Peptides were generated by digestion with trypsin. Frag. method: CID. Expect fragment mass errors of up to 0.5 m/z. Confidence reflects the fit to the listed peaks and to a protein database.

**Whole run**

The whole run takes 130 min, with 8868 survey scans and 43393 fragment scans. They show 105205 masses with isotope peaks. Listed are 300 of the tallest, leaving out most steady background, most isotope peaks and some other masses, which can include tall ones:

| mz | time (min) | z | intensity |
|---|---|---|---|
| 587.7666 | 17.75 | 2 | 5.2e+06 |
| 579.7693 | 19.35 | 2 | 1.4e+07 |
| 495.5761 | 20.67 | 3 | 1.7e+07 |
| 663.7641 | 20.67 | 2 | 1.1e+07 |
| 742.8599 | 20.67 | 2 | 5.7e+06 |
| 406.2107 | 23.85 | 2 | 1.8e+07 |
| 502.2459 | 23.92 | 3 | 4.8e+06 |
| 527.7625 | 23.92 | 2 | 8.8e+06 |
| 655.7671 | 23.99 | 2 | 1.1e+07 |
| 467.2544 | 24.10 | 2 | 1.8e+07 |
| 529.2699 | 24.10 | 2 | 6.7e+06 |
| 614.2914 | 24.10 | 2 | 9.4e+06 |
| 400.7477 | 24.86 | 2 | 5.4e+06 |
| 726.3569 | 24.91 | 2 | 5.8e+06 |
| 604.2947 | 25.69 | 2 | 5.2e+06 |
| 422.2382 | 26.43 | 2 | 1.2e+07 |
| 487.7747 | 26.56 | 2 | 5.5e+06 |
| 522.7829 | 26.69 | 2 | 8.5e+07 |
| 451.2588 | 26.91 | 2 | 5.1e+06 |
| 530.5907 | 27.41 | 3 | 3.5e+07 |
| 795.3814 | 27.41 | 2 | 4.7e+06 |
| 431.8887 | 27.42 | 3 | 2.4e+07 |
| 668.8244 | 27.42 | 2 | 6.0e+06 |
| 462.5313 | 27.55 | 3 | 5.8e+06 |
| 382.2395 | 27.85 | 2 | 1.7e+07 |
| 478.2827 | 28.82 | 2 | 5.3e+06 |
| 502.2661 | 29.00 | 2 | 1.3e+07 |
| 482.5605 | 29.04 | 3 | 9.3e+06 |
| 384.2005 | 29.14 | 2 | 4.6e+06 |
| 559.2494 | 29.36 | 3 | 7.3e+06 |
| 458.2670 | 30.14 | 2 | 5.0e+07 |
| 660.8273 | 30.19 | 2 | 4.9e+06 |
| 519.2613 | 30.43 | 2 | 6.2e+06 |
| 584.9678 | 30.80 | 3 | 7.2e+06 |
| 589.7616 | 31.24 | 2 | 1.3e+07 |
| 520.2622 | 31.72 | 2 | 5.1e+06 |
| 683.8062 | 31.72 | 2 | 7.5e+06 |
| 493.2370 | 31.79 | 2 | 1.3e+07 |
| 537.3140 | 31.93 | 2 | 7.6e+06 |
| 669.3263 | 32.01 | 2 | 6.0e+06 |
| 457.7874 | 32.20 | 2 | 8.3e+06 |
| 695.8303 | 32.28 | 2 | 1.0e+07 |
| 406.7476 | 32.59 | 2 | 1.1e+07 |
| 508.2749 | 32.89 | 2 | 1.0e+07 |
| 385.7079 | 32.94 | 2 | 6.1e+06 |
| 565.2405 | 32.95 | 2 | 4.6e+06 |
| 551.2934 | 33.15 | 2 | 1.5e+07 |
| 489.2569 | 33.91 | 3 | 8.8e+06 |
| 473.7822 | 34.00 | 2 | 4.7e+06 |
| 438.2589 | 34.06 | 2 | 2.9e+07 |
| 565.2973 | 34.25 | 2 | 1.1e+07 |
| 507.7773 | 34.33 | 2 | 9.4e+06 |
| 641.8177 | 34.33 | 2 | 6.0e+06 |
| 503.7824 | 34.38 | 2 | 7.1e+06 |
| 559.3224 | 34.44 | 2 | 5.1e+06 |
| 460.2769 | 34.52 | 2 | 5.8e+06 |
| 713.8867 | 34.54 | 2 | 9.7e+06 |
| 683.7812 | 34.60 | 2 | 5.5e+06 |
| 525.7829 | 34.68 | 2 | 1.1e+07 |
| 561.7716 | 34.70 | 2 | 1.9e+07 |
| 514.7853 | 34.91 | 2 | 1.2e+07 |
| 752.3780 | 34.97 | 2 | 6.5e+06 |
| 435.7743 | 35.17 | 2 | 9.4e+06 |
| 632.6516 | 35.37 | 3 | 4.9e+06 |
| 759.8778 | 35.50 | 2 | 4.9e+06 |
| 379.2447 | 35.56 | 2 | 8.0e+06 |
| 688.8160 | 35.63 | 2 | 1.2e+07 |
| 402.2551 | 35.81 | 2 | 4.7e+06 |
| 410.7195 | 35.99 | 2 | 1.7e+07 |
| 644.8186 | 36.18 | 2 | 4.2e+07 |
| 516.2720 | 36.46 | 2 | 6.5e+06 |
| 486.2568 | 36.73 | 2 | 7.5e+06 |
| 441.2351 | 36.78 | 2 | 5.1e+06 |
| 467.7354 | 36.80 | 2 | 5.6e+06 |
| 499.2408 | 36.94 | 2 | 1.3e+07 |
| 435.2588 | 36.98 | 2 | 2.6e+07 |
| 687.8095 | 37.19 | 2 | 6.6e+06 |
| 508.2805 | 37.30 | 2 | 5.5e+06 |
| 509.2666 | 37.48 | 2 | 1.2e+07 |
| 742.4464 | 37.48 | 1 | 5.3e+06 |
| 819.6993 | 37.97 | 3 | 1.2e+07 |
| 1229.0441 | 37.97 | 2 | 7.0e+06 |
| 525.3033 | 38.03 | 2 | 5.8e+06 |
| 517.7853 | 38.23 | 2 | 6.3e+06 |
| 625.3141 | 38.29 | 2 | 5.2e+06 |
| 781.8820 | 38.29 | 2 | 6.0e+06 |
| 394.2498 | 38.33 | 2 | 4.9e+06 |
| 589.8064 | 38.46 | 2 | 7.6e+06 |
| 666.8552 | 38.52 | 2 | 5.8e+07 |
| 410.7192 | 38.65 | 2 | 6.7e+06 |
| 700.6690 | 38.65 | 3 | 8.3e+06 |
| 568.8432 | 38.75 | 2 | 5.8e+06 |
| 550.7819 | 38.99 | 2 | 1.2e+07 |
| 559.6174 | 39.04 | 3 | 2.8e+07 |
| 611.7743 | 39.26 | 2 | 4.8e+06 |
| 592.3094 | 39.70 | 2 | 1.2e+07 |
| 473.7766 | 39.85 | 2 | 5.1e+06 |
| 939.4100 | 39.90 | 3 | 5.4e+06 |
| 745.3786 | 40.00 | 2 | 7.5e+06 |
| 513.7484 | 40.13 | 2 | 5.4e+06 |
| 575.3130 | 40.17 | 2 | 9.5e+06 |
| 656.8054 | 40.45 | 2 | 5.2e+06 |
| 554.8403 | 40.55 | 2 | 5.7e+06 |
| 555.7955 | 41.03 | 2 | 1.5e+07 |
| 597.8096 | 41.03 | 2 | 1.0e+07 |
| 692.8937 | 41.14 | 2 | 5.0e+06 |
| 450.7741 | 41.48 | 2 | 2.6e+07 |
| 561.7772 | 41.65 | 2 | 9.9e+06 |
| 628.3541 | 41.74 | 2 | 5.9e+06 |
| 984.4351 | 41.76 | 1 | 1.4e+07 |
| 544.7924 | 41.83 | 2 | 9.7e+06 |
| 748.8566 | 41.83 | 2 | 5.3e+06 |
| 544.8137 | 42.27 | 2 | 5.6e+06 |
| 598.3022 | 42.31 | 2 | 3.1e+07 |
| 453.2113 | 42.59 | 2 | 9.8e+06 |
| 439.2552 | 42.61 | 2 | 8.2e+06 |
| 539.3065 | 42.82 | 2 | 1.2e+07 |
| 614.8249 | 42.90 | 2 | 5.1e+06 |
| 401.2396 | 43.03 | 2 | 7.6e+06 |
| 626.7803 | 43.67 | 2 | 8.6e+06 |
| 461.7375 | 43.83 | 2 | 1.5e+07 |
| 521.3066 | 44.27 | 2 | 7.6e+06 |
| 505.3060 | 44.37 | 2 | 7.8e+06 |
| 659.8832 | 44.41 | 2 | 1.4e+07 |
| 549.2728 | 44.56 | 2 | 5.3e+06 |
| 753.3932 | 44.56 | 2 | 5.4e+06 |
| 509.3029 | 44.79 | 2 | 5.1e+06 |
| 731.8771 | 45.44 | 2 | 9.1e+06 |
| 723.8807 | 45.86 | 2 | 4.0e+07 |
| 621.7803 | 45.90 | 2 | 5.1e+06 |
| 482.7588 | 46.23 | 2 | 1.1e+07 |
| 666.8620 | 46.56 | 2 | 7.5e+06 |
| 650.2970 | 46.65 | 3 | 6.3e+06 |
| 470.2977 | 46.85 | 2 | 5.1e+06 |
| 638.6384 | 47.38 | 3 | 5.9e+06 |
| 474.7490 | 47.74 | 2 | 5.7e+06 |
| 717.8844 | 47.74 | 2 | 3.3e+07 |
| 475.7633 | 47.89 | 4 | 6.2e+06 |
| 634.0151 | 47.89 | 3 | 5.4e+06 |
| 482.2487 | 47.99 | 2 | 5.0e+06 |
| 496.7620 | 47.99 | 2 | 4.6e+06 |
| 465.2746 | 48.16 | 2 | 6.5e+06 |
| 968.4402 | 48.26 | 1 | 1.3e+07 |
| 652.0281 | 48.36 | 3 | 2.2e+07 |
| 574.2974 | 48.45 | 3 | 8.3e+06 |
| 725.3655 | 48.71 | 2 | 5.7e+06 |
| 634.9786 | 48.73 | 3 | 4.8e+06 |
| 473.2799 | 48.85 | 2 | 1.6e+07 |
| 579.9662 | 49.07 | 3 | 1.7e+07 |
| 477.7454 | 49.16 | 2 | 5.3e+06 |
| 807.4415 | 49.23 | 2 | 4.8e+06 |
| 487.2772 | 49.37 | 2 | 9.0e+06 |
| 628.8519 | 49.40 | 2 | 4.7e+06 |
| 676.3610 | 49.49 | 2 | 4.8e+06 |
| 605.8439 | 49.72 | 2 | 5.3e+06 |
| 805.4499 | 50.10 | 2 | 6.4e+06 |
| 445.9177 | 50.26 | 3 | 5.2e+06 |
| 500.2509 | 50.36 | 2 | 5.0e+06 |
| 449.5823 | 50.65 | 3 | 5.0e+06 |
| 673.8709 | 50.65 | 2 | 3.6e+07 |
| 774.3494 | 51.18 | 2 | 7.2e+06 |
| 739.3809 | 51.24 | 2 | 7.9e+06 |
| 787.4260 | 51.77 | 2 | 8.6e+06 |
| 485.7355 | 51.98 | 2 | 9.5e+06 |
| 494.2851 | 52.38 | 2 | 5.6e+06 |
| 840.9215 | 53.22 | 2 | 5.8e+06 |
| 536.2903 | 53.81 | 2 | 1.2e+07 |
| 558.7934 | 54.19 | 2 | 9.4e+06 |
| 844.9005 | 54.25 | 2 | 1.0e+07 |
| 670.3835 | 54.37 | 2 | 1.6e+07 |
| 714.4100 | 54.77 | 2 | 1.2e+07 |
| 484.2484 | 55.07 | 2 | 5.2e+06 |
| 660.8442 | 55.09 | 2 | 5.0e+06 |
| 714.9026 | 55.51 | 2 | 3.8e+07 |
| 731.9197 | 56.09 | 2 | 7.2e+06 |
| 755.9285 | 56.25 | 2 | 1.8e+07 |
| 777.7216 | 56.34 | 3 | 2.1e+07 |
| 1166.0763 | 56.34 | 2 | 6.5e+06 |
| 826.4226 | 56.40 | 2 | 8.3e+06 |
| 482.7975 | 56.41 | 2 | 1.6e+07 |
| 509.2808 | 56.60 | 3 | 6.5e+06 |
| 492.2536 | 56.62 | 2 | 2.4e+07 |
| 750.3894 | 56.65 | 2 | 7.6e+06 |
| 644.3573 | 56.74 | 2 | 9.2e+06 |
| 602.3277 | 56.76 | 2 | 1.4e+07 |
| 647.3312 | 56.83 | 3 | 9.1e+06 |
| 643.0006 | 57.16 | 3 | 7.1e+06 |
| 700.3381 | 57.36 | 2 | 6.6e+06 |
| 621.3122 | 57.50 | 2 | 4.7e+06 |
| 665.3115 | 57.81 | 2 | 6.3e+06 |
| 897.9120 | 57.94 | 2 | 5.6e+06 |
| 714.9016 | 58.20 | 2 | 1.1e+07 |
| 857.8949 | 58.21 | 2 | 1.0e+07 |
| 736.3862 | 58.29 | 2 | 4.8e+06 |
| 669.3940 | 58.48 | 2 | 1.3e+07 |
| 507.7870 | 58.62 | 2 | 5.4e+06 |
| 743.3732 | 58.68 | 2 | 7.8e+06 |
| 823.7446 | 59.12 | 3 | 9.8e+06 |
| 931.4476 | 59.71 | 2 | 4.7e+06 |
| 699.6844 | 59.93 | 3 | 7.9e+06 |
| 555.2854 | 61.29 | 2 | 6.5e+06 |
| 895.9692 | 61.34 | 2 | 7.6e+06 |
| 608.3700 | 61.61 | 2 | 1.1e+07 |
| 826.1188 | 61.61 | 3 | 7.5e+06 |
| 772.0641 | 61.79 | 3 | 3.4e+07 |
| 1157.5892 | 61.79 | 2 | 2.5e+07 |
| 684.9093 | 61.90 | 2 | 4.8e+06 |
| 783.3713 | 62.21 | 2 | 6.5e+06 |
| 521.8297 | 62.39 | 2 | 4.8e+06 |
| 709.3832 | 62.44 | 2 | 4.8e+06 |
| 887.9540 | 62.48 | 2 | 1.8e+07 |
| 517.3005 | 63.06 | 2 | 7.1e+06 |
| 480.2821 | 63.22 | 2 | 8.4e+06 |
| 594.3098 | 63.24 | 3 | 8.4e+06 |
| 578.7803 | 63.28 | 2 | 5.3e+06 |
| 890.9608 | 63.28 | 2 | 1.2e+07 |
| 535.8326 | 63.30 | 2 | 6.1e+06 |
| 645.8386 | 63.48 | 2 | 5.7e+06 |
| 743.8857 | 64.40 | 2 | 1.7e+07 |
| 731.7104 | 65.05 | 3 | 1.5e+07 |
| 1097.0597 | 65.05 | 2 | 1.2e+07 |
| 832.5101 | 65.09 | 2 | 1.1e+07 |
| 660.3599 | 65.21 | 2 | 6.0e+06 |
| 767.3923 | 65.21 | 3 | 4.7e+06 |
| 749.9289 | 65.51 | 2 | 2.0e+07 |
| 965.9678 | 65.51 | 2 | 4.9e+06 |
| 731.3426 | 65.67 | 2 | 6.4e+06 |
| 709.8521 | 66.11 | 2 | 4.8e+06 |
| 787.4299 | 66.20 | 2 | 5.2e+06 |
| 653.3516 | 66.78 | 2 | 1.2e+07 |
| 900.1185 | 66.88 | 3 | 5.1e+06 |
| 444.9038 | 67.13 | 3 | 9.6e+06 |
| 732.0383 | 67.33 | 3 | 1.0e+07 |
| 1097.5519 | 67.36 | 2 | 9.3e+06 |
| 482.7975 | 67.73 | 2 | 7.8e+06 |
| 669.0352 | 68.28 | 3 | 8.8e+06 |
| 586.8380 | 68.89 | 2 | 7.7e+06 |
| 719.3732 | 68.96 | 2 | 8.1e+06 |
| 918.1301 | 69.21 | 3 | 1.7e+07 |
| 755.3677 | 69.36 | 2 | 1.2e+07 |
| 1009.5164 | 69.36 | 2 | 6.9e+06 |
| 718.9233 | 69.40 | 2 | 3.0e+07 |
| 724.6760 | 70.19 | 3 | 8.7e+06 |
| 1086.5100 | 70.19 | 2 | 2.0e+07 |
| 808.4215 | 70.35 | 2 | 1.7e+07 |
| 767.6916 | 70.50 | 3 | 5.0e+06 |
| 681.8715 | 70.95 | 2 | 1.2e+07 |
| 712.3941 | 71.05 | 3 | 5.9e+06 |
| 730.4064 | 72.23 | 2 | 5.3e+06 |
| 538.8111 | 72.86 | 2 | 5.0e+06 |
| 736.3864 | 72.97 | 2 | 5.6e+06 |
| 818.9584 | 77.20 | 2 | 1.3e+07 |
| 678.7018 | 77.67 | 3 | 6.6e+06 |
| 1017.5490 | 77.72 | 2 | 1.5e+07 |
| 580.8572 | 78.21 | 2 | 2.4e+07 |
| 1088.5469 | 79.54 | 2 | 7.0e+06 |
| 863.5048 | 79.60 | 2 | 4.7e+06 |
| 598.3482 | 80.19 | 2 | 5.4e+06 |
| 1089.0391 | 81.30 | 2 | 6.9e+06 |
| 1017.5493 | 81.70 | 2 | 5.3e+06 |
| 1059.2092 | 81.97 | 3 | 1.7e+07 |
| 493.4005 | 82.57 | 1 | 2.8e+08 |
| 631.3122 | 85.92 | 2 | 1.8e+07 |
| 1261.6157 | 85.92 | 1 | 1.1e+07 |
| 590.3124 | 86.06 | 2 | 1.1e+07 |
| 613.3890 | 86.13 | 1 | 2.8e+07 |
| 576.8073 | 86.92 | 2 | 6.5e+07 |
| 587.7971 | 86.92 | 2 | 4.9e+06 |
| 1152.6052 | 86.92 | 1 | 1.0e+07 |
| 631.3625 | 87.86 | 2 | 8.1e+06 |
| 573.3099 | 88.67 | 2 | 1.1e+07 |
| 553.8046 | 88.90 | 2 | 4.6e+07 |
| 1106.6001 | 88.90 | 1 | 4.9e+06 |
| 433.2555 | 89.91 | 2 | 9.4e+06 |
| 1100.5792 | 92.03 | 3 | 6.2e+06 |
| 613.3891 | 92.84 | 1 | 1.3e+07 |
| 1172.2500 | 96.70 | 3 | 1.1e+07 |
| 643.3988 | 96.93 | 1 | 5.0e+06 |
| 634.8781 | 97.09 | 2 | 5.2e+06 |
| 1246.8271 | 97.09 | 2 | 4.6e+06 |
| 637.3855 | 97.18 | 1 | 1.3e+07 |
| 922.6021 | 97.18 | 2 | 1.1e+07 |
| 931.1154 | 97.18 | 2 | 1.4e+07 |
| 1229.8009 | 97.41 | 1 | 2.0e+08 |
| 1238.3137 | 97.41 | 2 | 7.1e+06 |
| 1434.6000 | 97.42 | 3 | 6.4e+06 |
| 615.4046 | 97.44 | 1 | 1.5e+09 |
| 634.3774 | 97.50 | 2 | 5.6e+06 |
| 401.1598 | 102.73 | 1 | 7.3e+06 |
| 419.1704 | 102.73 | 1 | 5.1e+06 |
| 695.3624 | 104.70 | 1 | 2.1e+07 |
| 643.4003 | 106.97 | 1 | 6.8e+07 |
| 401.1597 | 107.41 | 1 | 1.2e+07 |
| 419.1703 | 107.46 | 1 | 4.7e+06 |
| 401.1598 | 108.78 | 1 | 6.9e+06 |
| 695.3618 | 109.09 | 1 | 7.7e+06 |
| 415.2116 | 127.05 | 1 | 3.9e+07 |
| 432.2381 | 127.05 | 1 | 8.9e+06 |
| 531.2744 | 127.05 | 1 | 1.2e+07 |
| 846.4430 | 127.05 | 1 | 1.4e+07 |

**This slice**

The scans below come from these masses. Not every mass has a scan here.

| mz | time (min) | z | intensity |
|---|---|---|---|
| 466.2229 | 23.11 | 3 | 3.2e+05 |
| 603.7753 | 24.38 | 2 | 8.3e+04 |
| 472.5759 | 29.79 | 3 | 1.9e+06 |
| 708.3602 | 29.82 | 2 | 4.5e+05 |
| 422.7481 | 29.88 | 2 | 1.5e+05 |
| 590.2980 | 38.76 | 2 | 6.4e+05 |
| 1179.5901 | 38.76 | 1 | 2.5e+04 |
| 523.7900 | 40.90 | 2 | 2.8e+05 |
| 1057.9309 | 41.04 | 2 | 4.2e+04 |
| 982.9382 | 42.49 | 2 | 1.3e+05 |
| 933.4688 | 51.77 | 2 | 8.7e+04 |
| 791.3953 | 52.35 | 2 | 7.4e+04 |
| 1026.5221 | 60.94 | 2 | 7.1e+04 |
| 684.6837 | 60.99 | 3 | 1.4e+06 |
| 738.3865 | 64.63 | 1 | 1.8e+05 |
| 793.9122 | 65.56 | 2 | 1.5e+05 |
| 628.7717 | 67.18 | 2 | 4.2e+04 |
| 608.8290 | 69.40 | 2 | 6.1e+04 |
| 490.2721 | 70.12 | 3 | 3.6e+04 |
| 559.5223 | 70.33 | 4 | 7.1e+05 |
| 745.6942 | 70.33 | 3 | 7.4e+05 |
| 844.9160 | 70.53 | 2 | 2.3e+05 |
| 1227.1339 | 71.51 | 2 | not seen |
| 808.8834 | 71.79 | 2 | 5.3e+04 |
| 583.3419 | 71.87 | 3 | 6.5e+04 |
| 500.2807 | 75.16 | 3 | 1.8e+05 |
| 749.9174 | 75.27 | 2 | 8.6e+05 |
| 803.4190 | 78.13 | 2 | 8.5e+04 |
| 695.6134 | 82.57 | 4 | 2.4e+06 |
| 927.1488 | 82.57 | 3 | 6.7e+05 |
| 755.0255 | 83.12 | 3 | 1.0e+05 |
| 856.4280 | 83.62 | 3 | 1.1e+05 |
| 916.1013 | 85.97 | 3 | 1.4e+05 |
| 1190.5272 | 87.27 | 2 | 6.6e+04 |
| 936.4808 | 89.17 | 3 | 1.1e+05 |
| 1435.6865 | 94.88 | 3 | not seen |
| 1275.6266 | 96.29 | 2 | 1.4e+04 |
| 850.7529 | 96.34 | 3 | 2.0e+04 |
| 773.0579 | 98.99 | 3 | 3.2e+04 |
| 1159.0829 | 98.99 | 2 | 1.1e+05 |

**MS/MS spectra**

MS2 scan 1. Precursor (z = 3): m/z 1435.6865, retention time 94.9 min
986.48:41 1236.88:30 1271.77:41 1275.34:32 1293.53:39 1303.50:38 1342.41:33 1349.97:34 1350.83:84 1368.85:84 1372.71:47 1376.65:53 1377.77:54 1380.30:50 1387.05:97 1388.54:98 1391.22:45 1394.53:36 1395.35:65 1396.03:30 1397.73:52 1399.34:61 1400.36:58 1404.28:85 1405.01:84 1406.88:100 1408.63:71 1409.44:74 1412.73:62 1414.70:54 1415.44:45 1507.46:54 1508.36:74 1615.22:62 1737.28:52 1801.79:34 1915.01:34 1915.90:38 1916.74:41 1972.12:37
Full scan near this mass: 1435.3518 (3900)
Fragment assignments: y24 2+ 1293.53 | y26 2+ +EI 1414.70 | y30 2+ 1615.22 | y32 2+ +DE 1737.28 | y33 2+ +E 1801.79 | y36 2+ +IDL 1972.12 | b23 2+ 1275.34 | b25 2+ +EH 1408.63
Putative IDs:
1. M[Oxidation]DVIDLEDETIDAEILNSMAVTNEHFQTALGQSNPSALR with an M+1 precursor (0.85)

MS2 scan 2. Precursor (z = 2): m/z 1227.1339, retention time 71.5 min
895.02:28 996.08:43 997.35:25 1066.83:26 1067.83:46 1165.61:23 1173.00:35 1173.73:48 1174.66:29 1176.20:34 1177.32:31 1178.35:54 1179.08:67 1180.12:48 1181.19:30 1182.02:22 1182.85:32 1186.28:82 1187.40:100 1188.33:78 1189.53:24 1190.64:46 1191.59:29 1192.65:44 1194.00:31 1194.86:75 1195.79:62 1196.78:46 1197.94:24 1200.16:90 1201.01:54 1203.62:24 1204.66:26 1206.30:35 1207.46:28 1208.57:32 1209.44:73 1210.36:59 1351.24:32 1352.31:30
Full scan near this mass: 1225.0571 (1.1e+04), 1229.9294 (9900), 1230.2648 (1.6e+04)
Fragment assignments: y9 895.02 | y10 +T 996.08 | y14 1351.24 | y14 isotope 1352.31
Putative IDs:
1. GLLLLAEM[Oxidation]SSAGNLATGDYTAAAVK (0.60)

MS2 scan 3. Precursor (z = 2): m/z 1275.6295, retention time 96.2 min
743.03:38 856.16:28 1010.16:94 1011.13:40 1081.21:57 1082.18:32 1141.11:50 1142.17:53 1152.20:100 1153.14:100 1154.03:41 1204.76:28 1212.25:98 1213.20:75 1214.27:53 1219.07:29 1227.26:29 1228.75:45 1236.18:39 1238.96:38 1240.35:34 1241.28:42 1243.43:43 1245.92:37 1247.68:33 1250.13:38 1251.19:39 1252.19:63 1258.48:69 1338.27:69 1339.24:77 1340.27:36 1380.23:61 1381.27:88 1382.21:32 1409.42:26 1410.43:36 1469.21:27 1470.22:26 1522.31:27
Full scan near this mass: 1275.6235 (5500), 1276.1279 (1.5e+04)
Fragment assignments: y9 1081.21 | y10 +A 1152.20 | y11 +V 1251.19 | y12 +S 1338.27 | y13 +A 1409.42 | y14 +L 1522.31 | b7 743.03 | b8 +L 856.16 | b11 +TAL 1141.11 | b12 +A 1212.25 | b10-H2O 1010.16 | b10-H2O isotope 1011.13 | y9 isotope 1082.18 | b12 isotope 1213.20
Putative IDs:
1. [Gln->pyro-Glu]-QM[Oxidation]VQEGALTALASVADSSQELFQK (0.90)

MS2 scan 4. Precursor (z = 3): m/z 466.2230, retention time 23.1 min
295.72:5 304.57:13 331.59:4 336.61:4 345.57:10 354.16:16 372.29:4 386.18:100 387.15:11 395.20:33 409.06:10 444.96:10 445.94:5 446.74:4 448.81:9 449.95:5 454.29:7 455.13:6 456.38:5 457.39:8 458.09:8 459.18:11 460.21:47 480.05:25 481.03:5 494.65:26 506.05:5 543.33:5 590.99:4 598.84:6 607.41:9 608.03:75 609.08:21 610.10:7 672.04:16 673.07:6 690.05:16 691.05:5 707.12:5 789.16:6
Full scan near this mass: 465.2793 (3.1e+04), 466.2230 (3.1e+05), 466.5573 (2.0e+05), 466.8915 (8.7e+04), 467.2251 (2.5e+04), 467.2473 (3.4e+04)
Fragment assignments: y3 +DM[Oxidation]K 409.06 | y4 +A 480.05 | y5 +Q 608.03 | y5 2+ 304.57 | y6 +V 707.12 | y6 2+ 354.16 | b4 506.05 | b6 +PS 690.05 | b7 +V 789.16 | b7 2+ 395.20 | b8 2+ +Q 459.18 | b6-H2O 672.04 | b7-H2O 2+ 386.18 | b9 2+ or y9-H2O 2+ 494.65 | parent-H2O 3+ 460.21 | y4 isotope 481.03 | y5 isotope 609.08 | b6-H2O isotope 673.07 | b6 isotope 691.05
Putative IDs:
1. RFSDPSVQADM[Oxidation]K (0.75)
2. RFSDPSVQSDMK (0.20)
The evidence is split between these peptides.

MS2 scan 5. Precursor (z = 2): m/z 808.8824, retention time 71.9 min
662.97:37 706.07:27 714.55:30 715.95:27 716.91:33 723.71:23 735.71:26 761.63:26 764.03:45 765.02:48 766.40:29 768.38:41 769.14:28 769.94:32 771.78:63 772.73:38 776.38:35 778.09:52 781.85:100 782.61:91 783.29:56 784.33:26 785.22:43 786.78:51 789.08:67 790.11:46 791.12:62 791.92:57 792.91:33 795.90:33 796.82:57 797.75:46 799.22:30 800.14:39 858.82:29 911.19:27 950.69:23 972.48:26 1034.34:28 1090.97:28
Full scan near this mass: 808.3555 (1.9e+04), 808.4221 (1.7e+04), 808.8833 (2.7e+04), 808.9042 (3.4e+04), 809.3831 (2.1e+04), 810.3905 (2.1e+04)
Fragment assignments: y7 911.19 | parent-H2O 2+ 800.14
Putative IDs:
1. NAFLM[Oxidation]LFTC[Carbamidomethyl]AQER (0.90)

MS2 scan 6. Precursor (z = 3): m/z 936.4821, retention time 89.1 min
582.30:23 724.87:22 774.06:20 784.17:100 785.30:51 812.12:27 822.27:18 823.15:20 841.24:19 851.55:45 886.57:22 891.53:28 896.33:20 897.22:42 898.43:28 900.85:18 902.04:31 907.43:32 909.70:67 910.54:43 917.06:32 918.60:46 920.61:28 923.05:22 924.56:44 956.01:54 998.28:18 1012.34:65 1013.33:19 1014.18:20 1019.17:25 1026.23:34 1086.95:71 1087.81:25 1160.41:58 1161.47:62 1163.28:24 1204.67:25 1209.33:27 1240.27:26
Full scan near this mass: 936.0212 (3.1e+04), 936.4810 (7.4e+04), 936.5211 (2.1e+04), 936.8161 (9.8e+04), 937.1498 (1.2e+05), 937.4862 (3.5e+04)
Fragment assignments: y7 784.17 | y8 +I 897.22 | y9 +E 1026.23 | y10 +H 1163.28 | y10 2+ 582.30 | y14 2+ 841.24 | y18 2+ 1086.95 | y19 2+ +F 1160.41 | y19 3+ 774.06 | b9 1014.18 | b11 +LL 1240.27 | b14 2+ +YQL 823.15 | b15 2+ +H 891.53 | b16 2+ +E 956.01 | b17 2+ +I 1012.34 | y7 isotope 785.30
Putative IDs:
1. [Formyl]-SSGDLFHELLLYQLHEIPNISPEK (0.30)

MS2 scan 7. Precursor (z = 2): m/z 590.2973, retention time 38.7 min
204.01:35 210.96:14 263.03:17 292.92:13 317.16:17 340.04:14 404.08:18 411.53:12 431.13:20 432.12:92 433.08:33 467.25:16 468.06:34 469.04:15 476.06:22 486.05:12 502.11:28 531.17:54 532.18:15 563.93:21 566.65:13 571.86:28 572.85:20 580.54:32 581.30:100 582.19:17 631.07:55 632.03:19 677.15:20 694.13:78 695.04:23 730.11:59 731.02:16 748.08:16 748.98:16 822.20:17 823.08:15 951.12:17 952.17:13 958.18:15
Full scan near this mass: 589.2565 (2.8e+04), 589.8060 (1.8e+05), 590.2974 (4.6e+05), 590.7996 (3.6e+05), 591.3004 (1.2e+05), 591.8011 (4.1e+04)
Fragment assignments: y2 +GK 204.01 | y3 +I 317.16 | y4 +D 432.12 | y5 +V 531.17 | y6 +Y 694.13 | y7 +Q 822.20 | y7 2+ 411.53 | y8 +E 951.12 | y8 2+ 476.06 | b4 486.05 | b6 +YV 748.08 | y6-NH3 677.15 | b2-H2O 210.96 | b3-H2O 340.04 | b4-H2O 468.06 | b5-H2O 631.07 | parent-H2O 2+ 581.30 | y4 isotope 433.08 | y5 isotope 532.18 | b5-H2O isotope 632.03 | y6 isotope 695.04
Putative IDs:
1. EVEQYVDIGK (0.99)

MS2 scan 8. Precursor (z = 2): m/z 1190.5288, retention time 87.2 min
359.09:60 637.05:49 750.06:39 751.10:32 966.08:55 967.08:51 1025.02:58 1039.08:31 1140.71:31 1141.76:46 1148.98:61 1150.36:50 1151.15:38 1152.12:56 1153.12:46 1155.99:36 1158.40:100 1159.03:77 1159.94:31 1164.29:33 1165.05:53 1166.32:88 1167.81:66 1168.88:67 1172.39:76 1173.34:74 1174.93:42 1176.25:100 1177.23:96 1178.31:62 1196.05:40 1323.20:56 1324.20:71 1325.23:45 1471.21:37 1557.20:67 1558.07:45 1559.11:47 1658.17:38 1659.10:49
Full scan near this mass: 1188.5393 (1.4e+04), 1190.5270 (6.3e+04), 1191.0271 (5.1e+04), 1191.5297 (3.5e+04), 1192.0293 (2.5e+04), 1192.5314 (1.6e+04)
Fragment assignments: y3 +PSR 359.09 | y5 +YD 637.05 | y6 +L 750.06 | y8 +SE 966.08 | y10 +PL 1176.25 | y11 +M[Oxidation] 1323.20 | y17 2+ 1025.02 | b9-H2O 1039.08
Putative IDs:
1. ESDWGFTSFM[Oxidation]PLSELYDPSR (0.90)

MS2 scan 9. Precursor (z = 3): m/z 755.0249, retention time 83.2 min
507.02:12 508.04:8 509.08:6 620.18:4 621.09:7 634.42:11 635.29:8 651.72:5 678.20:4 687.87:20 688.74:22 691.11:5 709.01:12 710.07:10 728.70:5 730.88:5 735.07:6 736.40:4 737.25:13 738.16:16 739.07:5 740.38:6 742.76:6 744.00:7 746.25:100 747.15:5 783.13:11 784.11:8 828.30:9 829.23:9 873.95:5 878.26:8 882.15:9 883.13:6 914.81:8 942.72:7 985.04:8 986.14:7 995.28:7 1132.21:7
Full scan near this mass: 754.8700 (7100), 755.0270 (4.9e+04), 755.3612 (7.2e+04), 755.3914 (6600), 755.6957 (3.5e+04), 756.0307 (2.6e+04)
Fragment assignments: y5 621.09 | y7 +TC[Carbamidomethyl] 882.15 | y8 +L 995.28 | y11 2+ +VAH 651.72 | y14 2+ +THD 828.30 | b11 2+ 634.42 | b16 2+ 914.81 | b6 or y12 2+ 709.01 | y7 isotope 883.13
Putative IDs:
1. [Formyl]-GFFEVTHDVAHLTC[Carbamidomethyl]ADFLR (0.85)

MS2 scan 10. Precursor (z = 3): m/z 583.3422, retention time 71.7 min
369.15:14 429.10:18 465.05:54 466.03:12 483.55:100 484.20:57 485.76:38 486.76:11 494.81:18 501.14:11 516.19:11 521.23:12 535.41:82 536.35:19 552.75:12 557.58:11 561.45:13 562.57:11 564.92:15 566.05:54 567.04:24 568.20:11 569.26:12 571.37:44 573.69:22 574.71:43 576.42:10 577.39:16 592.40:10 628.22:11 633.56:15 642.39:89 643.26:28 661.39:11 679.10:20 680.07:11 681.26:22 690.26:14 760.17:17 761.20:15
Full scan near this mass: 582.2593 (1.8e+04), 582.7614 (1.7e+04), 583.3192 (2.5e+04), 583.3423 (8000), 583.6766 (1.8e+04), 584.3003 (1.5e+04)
Fragment assignments: y4 465.05 | y5 +T 566.05 | y6 +L 679.10 | y9 2+ +PLV 494.81 | b8 2+ 429.10 | b9 2+ +L 485.76 | b10 2+ +V 535.41 | b12 2+ +LT 642.39 | parent-H2O 3+ 577.39 | y4 isotope 466.03 | y5 isotope 567.04 | y6 isotope 680.07
Putative IDs:
1. IDHALPLPLVLTGNFK (0.90)

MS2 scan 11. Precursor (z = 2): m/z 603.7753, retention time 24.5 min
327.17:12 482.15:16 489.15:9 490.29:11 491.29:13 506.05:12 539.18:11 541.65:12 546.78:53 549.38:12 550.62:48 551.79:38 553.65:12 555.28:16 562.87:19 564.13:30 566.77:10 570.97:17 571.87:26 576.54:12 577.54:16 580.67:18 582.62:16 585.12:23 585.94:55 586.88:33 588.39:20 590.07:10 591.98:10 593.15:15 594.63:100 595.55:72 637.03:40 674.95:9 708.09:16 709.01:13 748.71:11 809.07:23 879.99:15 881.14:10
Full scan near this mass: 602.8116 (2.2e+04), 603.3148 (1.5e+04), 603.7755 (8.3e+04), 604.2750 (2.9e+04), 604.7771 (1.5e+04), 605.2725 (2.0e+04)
Fragment assignments: y5 637.03 | y6 +A 708.09 | y7 +T 809.07 | y10 2+ +PDA 546.78 | parent-H2O 2+ 594.63
Putative IDs:
1. NPDATASM[Oxidation]LDR (0.99)

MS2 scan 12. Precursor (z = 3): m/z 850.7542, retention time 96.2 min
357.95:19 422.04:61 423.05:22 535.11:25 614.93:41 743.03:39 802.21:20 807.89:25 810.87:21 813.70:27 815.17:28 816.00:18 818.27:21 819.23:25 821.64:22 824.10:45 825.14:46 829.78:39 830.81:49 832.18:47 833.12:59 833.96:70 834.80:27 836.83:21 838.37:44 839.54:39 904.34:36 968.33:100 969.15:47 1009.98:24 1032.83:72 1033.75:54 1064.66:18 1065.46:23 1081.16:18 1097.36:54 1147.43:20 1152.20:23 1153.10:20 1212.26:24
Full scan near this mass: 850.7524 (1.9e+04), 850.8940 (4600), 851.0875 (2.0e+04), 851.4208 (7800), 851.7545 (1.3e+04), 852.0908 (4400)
Same neutral mass as scan 3, in a different charge state and at about the same time. The peaks in common include that scan's b7, b12, y9 and y10.
Fragment assignments: y3 +FQK 422.04 | y4 +L 535.11 | y9 1081.16 | y10 +A 1152.20 | y17 2+ 904.34 | y19 2+ +GA 968.33 | y20 2+ +E 1032.83 | y21 2+ +Q 1097.36 | b3 +[Gln->pyro-Glu]-QM[Oxidation]V 357.95 | b5 +QE 614.93 | b7 +GA 743.03 | b12 1212.26 | b21 2+ 1064.66 | y3 isotope 423.05 | y10 isotope 1153.10
Putative IDs:
1. [Gln->pyro-Glu]-QM[Oxidation]VQEGALTALASVADSSQELFQK (0.90)

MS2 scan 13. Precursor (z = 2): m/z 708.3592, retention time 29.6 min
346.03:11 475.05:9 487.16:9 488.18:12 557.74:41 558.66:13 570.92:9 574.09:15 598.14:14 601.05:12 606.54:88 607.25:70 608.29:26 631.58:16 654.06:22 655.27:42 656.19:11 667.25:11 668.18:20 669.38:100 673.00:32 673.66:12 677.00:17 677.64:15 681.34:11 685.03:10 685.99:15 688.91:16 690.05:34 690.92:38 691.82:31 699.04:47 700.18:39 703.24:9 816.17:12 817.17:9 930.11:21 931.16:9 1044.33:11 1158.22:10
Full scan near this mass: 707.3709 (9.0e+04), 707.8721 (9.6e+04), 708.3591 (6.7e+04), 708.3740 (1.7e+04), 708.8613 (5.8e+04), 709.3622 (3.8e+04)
Fragment assignments: y3 +GNR 346.03 | y4 +E 475.05 | y5 +V 574.09 | y6 +E 703.24 | y7 +I 816.17 | parent-H2O 2+ 699.04
Putative IDs:
1. KEDINIEVEGNR (0.99)

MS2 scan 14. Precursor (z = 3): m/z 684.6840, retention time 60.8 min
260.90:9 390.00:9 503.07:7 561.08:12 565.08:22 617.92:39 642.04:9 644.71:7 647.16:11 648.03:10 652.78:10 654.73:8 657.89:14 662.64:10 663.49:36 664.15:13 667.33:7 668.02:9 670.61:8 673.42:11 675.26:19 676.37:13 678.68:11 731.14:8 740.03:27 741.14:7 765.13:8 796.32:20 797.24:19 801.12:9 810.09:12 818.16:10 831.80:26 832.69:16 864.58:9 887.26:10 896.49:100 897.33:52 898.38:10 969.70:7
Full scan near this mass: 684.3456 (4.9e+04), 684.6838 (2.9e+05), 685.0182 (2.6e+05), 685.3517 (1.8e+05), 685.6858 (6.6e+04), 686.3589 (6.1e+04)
Fragment assignments: y5 565.08 | y7 +SI 765.13 | y10 2+ +KLD 561.08 | y11 2+ +L 617.92 | y13 2+ +ED 740.03 | y14 2+ +I 796.32 | y15 2+ +A 831.80 | y16 2+ +E 896.49 | y17 2+ +M[Oxidation] 969.70 | y17 3+ 647.16 | b2 +LM[Oxidation] 260.90 | b3 +E 390.00 | b7 818.16 | b11 2+ 644.71 | y12 2+ or a6 675.26
Putative IDs:
1. LM[Oxidation]EAIEDLKLDSIVM[Oxidation]GSR (0.99)

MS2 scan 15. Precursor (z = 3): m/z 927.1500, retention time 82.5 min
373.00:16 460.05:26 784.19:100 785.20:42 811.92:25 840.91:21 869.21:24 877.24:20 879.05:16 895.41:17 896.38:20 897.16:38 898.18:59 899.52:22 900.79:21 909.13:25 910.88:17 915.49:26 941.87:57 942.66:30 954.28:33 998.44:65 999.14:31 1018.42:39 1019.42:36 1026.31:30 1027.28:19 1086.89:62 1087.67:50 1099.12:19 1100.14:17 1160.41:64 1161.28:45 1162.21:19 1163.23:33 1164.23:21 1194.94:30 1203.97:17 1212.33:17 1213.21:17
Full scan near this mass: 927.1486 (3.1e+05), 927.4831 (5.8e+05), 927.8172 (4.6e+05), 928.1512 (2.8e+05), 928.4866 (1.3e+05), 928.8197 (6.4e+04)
Fragment assignments: y3 +PEK 373.00 | y7 784.19 | y9 +EI 1026.31 | y10 +H 1163.23 | y14 2+ 840.91 | y16 2+ +LL 954.28 | y17 2+ +E 1018.42 | y18 2+ +H 1086.89 | y20 3+ +LF 811.92 | y23 3+ +SGD 898.18 | b11 1212.33 | b15 2+ 877.24 | b16 2+ +E 941.87 | b17 2+ +I 998.44 | b21 2+ 1203.97 | b21-H2O 2+ 1194.94 | y4 or b5 460.05 | y22 3+ or b15-NH3 2+ 869.21 | y8 or y15 2+ 897.16 | y19 2+ or b20 2+ 1160.41 | y7 isotope 785.20 | y9 isotope 1027.28 | y10 isotope 1164.23
Putative IDs:
1. SSGDLFHELLLYQLHEIPNISPEK (0.99)

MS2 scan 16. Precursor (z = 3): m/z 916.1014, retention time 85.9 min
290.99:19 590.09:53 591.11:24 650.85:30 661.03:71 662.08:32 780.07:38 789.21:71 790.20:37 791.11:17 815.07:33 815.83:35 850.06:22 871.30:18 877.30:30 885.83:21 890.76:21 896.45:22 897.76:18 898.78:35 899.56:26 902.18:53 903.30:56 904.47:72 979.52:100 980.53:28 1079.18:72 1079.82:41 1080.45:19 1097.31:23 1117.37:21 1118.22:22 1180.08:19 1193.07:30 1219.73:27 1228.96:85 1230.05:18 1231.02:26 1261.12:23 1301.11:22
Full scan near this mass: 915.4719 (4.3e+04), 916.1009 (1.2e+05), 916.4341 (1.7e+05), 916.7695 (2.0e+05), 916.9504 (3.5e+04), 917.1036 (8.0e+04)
Fragment assignments: y3 +GSK 290.99 | y6 +DLA 590.09 | y7 +A 661.03 | y8 +Q 789.21 | y9 +L 902.18 | y11 +SQ 1117.37 | b14 2+ 780.07 | b15 2+ +A 815.83 | b18 2+ +SQL 979.52 | b20 2+ +QA 1079.18 | b22 2+ +DL 1193.07 | b23 2+ +A 1228.96 | y6 isotope 591.11 | y7 isotope 662.08 | y8 isotope 790.20
Putative IDs:
1. QFGGFVSDYEVAEEASQLQADLAGSK (0.60)

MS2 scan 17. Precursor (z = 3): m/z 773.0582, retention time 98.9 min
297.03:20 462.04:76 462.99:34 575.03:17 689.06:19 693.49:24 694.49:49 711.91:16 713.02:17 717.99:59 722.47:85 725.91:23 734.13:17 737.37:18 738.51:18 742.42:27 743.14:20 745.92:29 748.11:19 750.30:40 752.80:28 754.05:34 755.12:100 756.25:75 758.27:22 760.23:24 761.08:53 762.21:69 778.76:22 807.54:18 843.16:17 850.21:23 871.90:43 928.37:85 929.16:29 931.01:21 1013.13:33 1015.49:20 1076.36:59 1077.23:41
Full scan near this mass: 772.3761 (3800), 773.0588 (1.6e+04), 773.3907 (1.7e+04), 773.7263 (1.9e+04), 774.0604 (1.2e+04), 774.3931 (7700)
Fragment assignments: y4 462.04 | y5 +L 575.03 | y7 +GE 761.08 | b7 737.37 | b8 +I 850.21 | b9 +Y 1013.13 | b12 2+ +PLY 693.49 | b13 2+ +G 722.47 | b14 2+ +L 778.76 | b15 2+ +G 807.54 | b16 2+ +E 871.90 | b17 2+ +L 928.37 | b20 2+ +PQA 1076.36 | y7-H2O 743.14
Putative IDs:
1. FQGGSPYIYPLYGLGELPQAF (0.90)

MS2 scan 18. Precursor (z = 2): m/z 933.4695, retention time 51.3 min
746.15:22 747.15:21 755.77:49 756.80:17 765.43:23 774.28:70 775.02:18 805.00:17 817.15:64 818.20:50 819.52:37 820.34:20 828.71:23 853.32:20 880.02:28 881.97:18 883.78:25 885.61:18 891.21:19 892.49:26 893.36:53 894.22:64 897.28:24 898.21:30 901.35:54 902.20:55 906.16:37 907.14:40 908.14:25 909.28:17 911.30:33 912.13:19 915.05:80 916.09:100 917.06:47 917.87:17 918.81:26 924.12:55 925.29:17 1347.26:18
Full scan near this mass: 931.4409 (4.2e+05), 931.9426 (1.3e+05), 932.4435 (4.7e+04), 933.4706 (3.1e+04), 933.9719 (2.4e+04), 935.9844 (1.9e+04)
Fragment assignments: y6 746.15 | y13 2+ 755.77 | parent-H2O 2+ 924.12
Putative IDs:
1. LLEYGNM[Oxidation]LVAEQENVK (0.90)

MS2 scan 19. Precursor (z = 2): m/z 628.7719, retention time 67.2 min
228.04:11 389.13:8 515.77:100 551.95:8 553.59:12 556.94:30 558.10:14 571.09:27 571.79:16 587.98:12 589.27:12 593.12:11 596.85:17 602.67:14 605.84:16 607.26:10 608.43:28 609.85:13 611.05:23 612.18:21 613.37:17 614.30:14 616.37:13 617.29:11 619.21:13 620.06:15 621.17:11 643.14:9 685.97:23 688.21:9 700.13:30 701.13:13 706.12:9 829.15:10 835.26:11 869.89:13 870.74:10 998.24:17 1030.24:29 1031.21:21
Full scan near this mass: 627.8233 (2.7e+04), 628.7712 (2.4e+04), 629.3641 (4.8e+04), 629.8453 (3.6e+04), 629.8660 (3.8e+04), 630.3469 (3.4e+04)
Fragment assignments: y4 556.94 | y5 +E 685.97 | b5 571.09 | b6 +E 700.13 | b7 +E 829.15 | y4 isotope 558.10 | b6 isotope 701.13
Putative IDs:
1. SLQELEEDFM[Oxidation] (0.90)

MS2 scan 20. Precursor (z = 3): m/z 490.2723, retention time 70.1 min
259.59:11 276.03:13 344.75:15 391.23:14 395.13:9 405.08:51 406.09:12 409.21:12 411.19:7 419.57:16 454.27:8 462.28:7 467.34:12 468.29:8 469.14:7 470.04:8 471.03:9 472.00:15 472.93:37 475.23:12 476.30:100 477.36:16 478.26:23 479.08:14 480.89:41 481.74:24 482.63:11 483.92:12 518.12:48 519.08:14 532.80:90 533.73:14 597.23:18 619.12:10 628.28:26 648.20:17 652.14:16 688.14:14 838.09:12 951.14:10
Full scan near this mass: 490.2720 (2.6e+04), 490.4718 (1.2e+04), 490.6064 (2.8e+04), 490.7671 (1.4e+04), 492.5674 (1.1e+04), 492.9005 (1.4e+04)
Fragment assignments: y2 +TR 276.03 | y3 +E 405.08 | y4 +L 518.12 | y4 2+ 259.59 | y6 +GL 688.14 | y6 2+ 344.75 | y7 2+ +E 409.21 | y11 2+ 628.28 | b6 652.14 | b7 2+ +E 391.23 | b8 2+ +G 419.57 | b9 2+ +L 476.30 | b10 2+ +L 532.80 | b11 2+ +E 597.23 | b12 2+ +T 648.20 | y11-H2O 2+ 619.12 | y3 isotope 406.09 | y4 isotope 519.08
Putative IDs:
1. NVEPLVEGLLETR (0.99)

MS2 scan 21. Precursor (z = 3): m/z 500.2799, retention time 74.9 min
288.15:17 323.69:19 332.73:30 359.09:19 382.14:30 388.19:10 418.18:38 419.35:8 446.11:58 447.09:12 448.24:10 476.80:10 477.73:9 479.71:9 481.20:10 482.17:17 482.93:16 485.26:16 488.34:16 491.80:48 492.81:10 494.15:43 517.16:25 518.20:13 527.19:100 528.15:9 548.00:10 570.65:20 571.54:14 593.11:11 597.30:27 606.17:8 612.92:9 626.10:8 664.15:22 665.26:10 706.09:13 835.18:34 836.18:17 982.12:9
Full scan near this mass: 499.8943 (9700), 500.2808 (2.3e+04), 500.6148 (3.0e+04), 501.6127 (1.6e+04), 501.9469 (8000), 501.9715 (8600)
Fragment assignments: y2 +LR 288.15 | y3 +A 359.09 | y4 +S 446.11 | y5 +A 517.16 | y6 +F 664.15 | y6 2+ 332.73 | b6 593.11 | b7 +L 706.09 | b8 +E 835.18 | b8 2+ 418.18 | b9 2+ +F 491.80 | b10 2+ +A 527.19 | b11 2+ +S 570.65 | b12 2+ +A 606.17 | b12-H2O 2+ 597.30 | y4 isotope 447.09 | y6 isotope 665.26 | b8 isotope 836.18
Putative IDs:
1. IPEGPVLEFASALR (0.99)

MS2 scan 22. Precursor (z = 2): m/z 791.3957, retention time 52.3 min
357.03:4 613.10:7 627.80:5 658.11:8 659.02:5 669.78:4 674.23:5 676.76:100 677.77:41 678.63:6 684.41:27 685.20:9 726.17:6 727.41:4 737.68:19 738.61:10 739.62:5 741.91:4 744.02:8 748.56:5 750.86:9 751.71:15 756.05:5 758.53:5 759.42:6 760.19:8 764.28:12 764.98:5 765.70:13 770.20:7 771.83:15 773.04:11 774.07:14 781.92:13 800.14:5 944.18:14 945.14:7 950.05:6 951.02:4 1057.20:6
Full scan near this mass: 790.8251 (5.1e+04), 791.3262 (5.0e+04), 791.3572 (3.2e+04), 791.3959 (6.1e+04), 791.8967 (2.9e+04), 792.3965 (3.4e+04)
Fragment assignments: y6 658.11 | y9 +GDN 944.18 | y10 +I 1057.20 | y12 2+ +YM[Oxidation] 684.41 | y3-H2O 357.03 | y9 isotope 945.14
Putative IDs:
1. TLYM[Oxidation]IGDNPSVDIK (0.90)

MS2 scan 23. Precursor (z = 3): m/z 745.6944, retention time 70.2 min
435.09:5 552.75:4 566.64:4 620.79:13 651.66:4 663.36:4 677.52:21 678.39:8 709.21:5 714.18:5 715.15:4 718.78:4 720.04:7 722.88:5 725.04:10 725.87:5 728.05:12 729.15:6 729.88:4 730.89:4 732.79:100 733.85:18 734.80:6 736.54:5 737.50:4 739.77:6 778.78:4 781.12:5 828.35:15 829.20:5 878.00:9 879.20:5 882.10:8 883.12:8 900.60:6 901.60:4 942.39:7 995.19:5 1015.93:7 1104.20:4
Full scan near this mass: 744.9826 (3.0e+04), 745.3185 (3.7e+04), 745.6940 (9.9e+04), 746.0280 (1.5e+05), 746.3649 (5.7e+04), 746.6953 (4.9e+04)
Against scan 9, the neutral mass is about 27.99 Da lighter. The peaks in common include scan 9's y7, y8, y11 2+ and y14 2+. Shifted by that mass, divided by the ion's charge: that scan's b11 2+ to 620.79.
Fragment assignments: y3 +FLR 435.09 | y6 +C[Carbamidomethyl]AD 781.12 | y7 +T 882.10 | y8 +L 995.19 | y9 2+ +H 566.64 | y11 2+ +VA 651.66 | y12 2+ +D 709.21 | y14 2+ +TH 828.35 | y15 2+ +V 878.00 | y16 2+ +E 942.39 | y17 2+ +F 1015.93 | b11 2+ 620.79 | b13 2+ +LT 728.05 | b12 2+ or y17 3+ 677.52
Putative IDs:
1. GFFEVTHDVAHLTC[Carbamidomethyl]ADFLR (0.99)

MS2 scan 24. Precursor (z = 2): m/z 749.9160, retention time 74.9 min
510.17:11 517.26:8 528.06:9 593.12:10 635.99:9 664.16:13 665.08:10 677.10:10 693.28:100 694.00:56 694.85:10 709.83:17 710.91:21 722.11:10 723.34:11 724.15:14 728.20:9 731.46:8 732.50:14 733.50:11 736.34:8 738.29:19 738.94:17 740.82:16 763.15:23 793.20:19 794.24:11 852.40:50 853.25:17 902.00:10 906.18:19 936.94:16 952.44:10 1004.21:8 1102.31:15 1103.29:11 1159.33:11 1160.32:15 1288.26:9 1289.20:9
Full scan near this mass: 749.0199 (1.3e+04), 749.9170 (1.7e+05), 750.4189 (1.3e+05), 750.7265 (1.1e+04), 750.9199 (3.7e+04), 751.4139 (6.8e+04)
The same neutral mass as scan 21, at another charge and at about the same time. Recurring here: scan 21's b6, y5 and y6.
Fragment assignments: y5 517.26 | y6 +F 664.16 | y7 +E 793.20 | y8 +L 906.18 | y10 +PV 1102.31 | y11 +G 1159.33 | y12 +E 1288.26 | y13 2+ +P 693.28 | b6 593.12 | parent-H2O 2+ 740.82 | y7 isotope 794.24 | y10 isotope 1103.29 | y12 isotope 1289.20
Putative IDs:
1. IPEGPVLEFASALR (0.99)

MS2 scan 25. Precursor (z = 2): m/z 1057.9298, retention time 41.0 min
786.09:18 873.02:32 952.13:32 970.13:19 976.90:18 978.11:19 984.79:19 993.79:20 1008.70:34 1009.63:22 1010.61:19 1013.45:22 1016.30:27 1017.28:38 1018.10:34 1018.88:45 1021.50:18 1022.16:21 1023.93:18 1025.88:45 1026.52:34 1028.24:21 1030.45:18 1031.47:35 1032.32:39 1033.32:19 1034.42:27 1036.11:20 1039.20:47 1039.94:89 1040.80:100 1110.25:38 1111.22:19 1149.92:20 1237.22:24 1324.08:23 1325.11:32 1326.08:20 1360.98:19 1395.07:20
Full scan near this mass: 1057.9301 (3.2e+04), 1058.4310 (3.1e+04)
Fragment assignments: y6 786.09 | y7 +S 873.02 | y8 +Y 1036.11 | y10 +SN 1237.22 | y11 +S 1324.08
Putative IDs:
1. SM[Oxidation]GLAEDASSNYSDM[Oxidation]DYVK (0.90)

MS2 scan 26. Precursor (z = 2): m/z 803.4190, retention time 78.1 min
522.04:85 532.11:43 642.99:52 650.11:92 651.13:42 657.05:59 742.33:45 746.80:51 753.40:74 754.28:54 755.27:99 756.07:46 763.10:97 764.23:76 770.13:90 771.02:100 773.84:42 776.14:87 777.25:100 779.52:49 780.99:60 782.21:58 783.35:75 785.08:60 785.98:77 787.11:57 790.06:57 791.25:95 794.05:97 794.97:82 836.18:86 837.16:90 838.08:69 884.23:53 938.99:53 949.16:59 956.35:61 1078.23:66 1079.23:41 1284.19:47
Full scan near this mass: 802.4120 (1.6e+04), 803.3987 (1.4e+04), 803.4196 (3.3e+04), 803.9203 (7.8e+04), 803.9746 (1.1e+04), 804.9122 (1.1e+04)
Fragment assignments: y4 522.04 | y5 +Q 650.11 | y6 +W 836.18 | y7 +L 949.16 | y8 +E 1078.23 | y12 2+ 746.80 | b6 657.05 | b7 +L 770.13 | b8 +W 956.35 | parent-H2O 2+ 794.05 | y5 isotope 651.13 | y8 isotope 1079.23
Putative IDs:
1. IATELELWQEAFR (0.99)

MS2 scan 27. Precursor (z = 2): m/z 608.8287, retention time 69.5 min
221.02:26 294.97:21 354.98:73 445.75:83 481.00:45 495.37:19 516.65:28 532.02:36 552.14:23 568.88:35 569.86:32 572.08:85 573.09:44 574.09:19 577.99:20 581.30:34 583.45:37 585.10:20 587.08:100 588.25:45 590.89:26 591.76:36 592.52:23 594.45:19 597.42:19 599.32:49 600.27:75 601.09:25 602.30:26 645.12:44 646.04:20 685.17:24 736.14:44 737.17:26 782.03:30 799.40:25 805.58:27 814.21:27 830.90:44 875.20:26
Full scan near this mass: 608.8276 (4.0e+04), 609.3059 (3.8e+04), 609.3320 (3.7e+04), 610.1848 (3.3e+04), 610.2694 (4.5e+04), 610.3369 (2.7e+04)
Fragment assignments: y5 572.08 | y6 +L 685.17 | y7 +E 814.21 | y8 2+ +F 481.00 | y9 2+ +A 516.65 | b5 532.02 | b6 +L 645.12 | b8 +PG 799.40 | parent-H2O 2+ 599.32 | b6 isotope 646.04
Putative IDs:
1. ALAFELPGGWR (0.99)

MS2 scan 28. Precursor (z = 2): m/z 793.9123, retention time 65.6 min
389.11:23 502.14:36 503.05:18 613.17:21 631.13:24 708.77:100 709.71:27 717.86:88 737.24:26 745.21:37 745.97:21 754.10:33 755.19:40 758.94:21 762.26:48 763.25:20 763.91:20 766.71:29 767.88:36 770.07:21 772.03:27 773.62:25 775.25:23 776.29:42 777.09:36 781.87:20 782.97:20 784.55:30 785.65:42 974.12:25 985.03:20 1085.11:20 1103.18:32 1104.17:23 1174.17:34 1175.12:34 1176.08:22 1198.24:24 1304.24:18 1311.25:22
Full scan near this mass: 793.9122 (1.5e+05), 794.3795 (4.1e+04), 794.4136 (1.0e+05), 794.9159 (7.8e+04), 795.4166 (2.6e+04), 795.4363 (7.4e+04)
Fragment assignments: y3 +LEK 389.11 | y4 +L 502.14 | y5 +E 631.13 | y8 +DDL 974.12 | y9 +E 1103.18 | y10 +A 1174.17 | y12 2+ +LE 708.77 | b10 1085.11 | b11 +L 1198.24 | b12 +L 1311.25 | b6 or y5-H2O 613.17 | parent-H2O 2+ 784.55 | y9 isotope 1104.17
Putative IDs:
1. AVLEAEDDLELLEK (0.99)

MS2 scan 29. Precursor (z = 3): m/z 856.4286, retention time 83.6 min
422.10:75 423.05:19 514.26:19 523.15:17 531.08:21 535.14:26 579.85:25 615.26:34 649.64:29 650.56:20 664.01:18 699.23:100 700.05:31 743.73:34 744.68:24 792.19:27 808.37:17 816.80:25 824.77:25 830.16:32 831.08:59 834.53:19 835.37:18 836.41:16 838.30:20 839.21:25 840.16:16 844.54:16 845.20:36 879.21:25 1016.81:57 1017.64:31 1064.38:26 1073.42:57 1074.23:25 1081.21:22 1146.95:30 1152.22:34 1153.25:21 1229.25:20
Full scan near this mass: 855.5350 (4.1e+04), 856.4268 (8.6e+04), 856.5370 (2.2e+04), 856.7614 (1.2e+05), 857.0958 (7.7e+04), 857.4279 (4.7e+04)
Compared with scan 3, the neutral mass is about 17.02 Da heavier. Shared peaks include that scan's y9 and y10. Shifted by that mass: scan 3's b12 to 1229.25.
Fragment assignments: y3 +FQK 422.10 | y4 +L 535.14 | y5 +E 664.01 | y6 +Q 792.19 | y7 +S 879.21 | y9 +DS 1081.21 | y10 +A 1152.22 | b10 2+ 523.15 | b12 +LA 1229.25 | b12 2+ 615.26 | b15 2+ +SVA 743.73 | b17 2+ +DS 845.20 | b20 2+ +SQE 1016.81 | b21 2+ +L 1073.42 | b13-H2O 2+ 649.64 | b14-H2O 2+ 699.23 | y9-NH3 or b21-H2O 2+ 1064.38 | b22 2+ or y22 2+ 1146.95 | y3 isotope 423.05 | y10 isotope 1153.25
Putative IDs:
1. QM[Oxidation]VQEGALTALASVADSSQELFQK (0.90)

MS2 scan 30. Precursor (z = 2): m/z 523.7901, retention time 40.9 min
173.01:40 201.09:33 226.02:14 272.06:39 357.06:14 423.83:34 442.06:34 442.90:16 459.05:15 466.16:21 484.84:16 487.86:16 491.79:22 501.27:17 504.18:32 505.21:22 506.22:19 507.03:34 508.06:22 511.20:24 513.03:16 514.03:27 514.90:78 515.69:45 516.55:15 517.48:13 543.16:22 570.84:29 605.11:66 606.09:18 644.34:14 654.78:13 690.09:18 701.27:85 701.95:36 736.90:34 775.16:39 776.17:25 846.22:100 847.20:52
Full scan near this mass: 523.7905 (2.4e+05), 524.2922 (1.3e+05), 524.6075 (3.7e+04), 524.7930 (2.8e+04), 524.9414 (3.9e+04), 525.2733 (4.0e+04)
Fragment assignments: y4 504.18 | y5 +T 605.11 | y7 +GI 775.16 | y8 +A 846.22 | y8 2+ 423.83 | b2 +SL 201.09 | b3 +A 272.06 | b5 +GI 442.06 | b6 +T 543.16 | a2 173.01 | parent-H2O 2+ 514.90 | y5 isotope 606.09 | y7 isotope 776.17 | y8 isotope 847.20
Putative IDs:
1. SLAGITIDEK (0.90)

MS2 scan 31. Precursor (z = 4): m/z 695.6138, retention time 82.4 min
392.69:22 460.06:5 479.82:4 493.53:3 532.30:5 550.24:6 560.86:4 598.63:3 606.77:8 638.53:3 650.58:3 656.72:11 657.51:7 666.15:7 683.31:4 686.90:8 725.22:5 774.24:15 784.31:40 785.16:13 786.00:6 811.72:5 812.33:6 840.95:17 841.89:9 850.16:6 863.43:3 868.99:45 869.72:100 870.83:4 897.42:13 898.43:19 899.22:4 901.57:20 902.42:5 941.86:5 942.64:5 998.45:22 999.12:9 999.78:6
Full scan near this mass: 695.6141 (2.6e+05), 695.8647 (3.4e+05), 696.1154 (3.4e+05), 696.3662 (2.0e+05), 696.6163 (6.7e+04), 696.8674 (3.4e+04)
Same neutral mass as scan 15, in a different charge state and at about the same time. The peaks in common include that scan's b16 2+, b17 2+, y7, y14 2+ and y23 3+.
Fragment assignments: y7 784.31 | y7 2+ 392.69 | y14 2+ 840.95 | y23 3+ 898.43 | b10 2+ 550.24 | b11 2+ +L 606.77 | b16 2+ 941.86 | b17 2+ +I 998.45 | y19 3+ or b20 3+ 774.24 | y8 or y15 2+ 897.42 | y7 isotope 785.16
Putative IDs:
1. SSGDLFHELLLYQLHEIPNISPEK (0.99)

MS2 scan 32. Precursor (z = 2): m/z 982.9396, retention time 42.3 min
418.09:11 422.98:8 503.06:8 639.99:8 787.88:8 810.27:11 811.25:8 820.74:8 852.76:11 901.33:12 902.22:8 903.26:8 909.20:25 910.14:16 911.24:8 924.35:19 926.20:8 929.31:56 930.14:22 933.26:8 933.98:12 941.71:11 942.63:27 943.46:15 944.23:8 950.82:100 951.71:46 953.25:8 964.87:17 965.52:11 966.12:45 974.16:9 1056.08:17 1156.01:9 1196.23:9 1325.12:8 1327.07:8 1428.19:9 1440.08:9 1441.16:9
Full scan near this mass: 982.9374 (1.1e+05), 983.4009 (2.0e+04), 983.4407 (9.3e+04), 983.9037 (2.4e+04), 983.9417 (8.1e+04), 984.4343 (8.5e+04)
Fragment assignments: y3 +M[Oxidation]EK 422.98 | y8 1056.08 | y11 +GIV 1325.12 | y14 2+ +IEH 852.76 | y15 2+ +P 901.33 | b4 503.06 | b5 +H 639.99 | b7 +GI 810.27 | b8 +V 909.20 | b8 isotope 910.14
Putative IDs:
1. YPIEHGIVSNW[Oxidation]DDM[Oxidation]EK (0.55)

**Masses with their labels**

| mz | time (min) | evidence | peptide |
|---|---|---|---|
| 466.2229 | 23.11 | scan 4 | RFSDPSVQADM[Oxidation]K (uncertain) |
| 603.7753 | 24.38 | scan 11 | NPDATASM[Oxidation]LDR |
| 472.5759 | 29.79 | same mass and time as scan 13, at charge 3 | KEDINIEVEGNR |
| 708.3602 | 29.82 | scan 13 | KEDINIEVEGNR |
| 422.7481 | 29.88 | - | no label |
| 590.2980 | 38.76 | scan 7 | EVEQYVDIGK |
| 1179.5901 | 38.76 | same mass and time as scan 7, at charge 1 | EVEQYVDIGK |
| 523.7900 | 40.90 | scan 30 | SLAGITIDEK |
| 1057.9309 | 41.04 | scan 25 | SM[Oxidation]GLAEDASSNYSDM[Oxidation]DYVK |
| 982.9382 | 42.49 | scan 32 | YPIEHGIVSNW[Oxidation]DDM[Oxidation]EK (uncertain) |
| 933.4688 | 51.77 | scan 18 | LLEYGNM[Oxidation]LVAEQENVK |
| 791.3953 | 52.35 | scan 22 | TLYM[Oxidation]IGDNPSVDIK |
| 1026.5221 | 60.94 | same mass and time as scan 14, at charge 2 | LM[Oxidation]EAIEDLKLDSIVM[Oxidation]GSR |
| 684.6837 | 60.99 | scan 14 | LM[Oxidation]EAIEDLKLDSIVM[Oxidation]GSR |
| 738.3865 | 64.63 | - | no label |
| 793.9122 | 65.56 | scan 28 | AVLEAEDDLELLEK |
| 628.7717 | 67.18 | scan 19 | SLQELEEDFM[Oxidation] |
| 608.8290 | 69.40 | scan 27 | ALAFELPGGWR |
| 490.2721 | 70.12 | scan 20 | NVEPLVEGLLETR |
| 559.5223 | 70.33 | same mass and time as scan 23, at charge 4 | GFFEVTHDVAHLTC[Carbamidomethyl]ADFLR |
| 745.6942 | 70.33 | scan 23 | GFFEVTHDVAHLTC[Carbamidomethyl]ADFLR |
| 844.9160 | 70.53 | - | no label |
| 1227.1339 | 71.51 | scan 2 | GLLLLAEM[Oxidation]SSAGNLATGDYTAAAVK (uncertain) |
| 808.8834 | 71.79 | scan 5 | NAFLM[Oxidation]LFTC[Carbamidomethyl]AQER |
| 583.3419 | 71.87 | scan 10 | IDHALPLPLVLTGNFK |
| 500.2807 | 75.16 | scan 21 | IPEGPVLEFASALR |
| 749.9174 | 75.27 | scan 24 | IPEGPVLEFASALR |
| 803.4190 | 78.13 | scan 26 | IATELELWQEAFR |
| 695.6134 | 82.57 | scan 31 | SSGDLFHELLLYQLHEIPNISPEK |
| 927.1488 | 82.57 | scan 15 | SSGDLFHELLLYQLHEIPNISPEK |
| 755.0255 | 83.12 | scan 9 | [Formyl]-GFFEVTHDVAHLTC[Carbamidomethyl]ADFLR |
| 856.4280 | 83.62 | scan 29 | QM[Oxidation]VQEGALTALASVADSSQELFQK |
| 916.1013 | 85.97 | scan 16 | QFGGFVSDYEVAEEASQLQADLAGSK (uncertain) |
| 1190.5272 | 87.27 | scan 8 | ESDWGFTSFM[Oxidation]PLSELYDPSR |
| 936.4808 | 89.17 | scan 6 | [Formyl]-SSGDLFHELLLYQLHEIPNISPEK (only a guess) |
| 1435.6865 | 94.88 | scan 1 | M[Oxidation]DVIDLEDETIDAEILNSMAVTNEHFQTALGQSNPSALR with an M+1 precursor |
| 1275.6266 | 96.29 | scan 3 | [Gln->pyro-Glu]-QM[Oxidation]VQEGALTALASVADSSQELFQK |
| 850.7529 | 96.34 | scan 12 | [Gln->pyro-Glu]-QM[Oxidation]VQEGALTALASVADSSQELFQK |
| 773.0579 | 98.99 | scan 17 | FQGGSPYIYPLYGLGELPQAF |
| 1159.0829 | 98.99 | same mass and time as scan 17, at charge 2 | FQGGSPYIYPLYGLGELPQAF |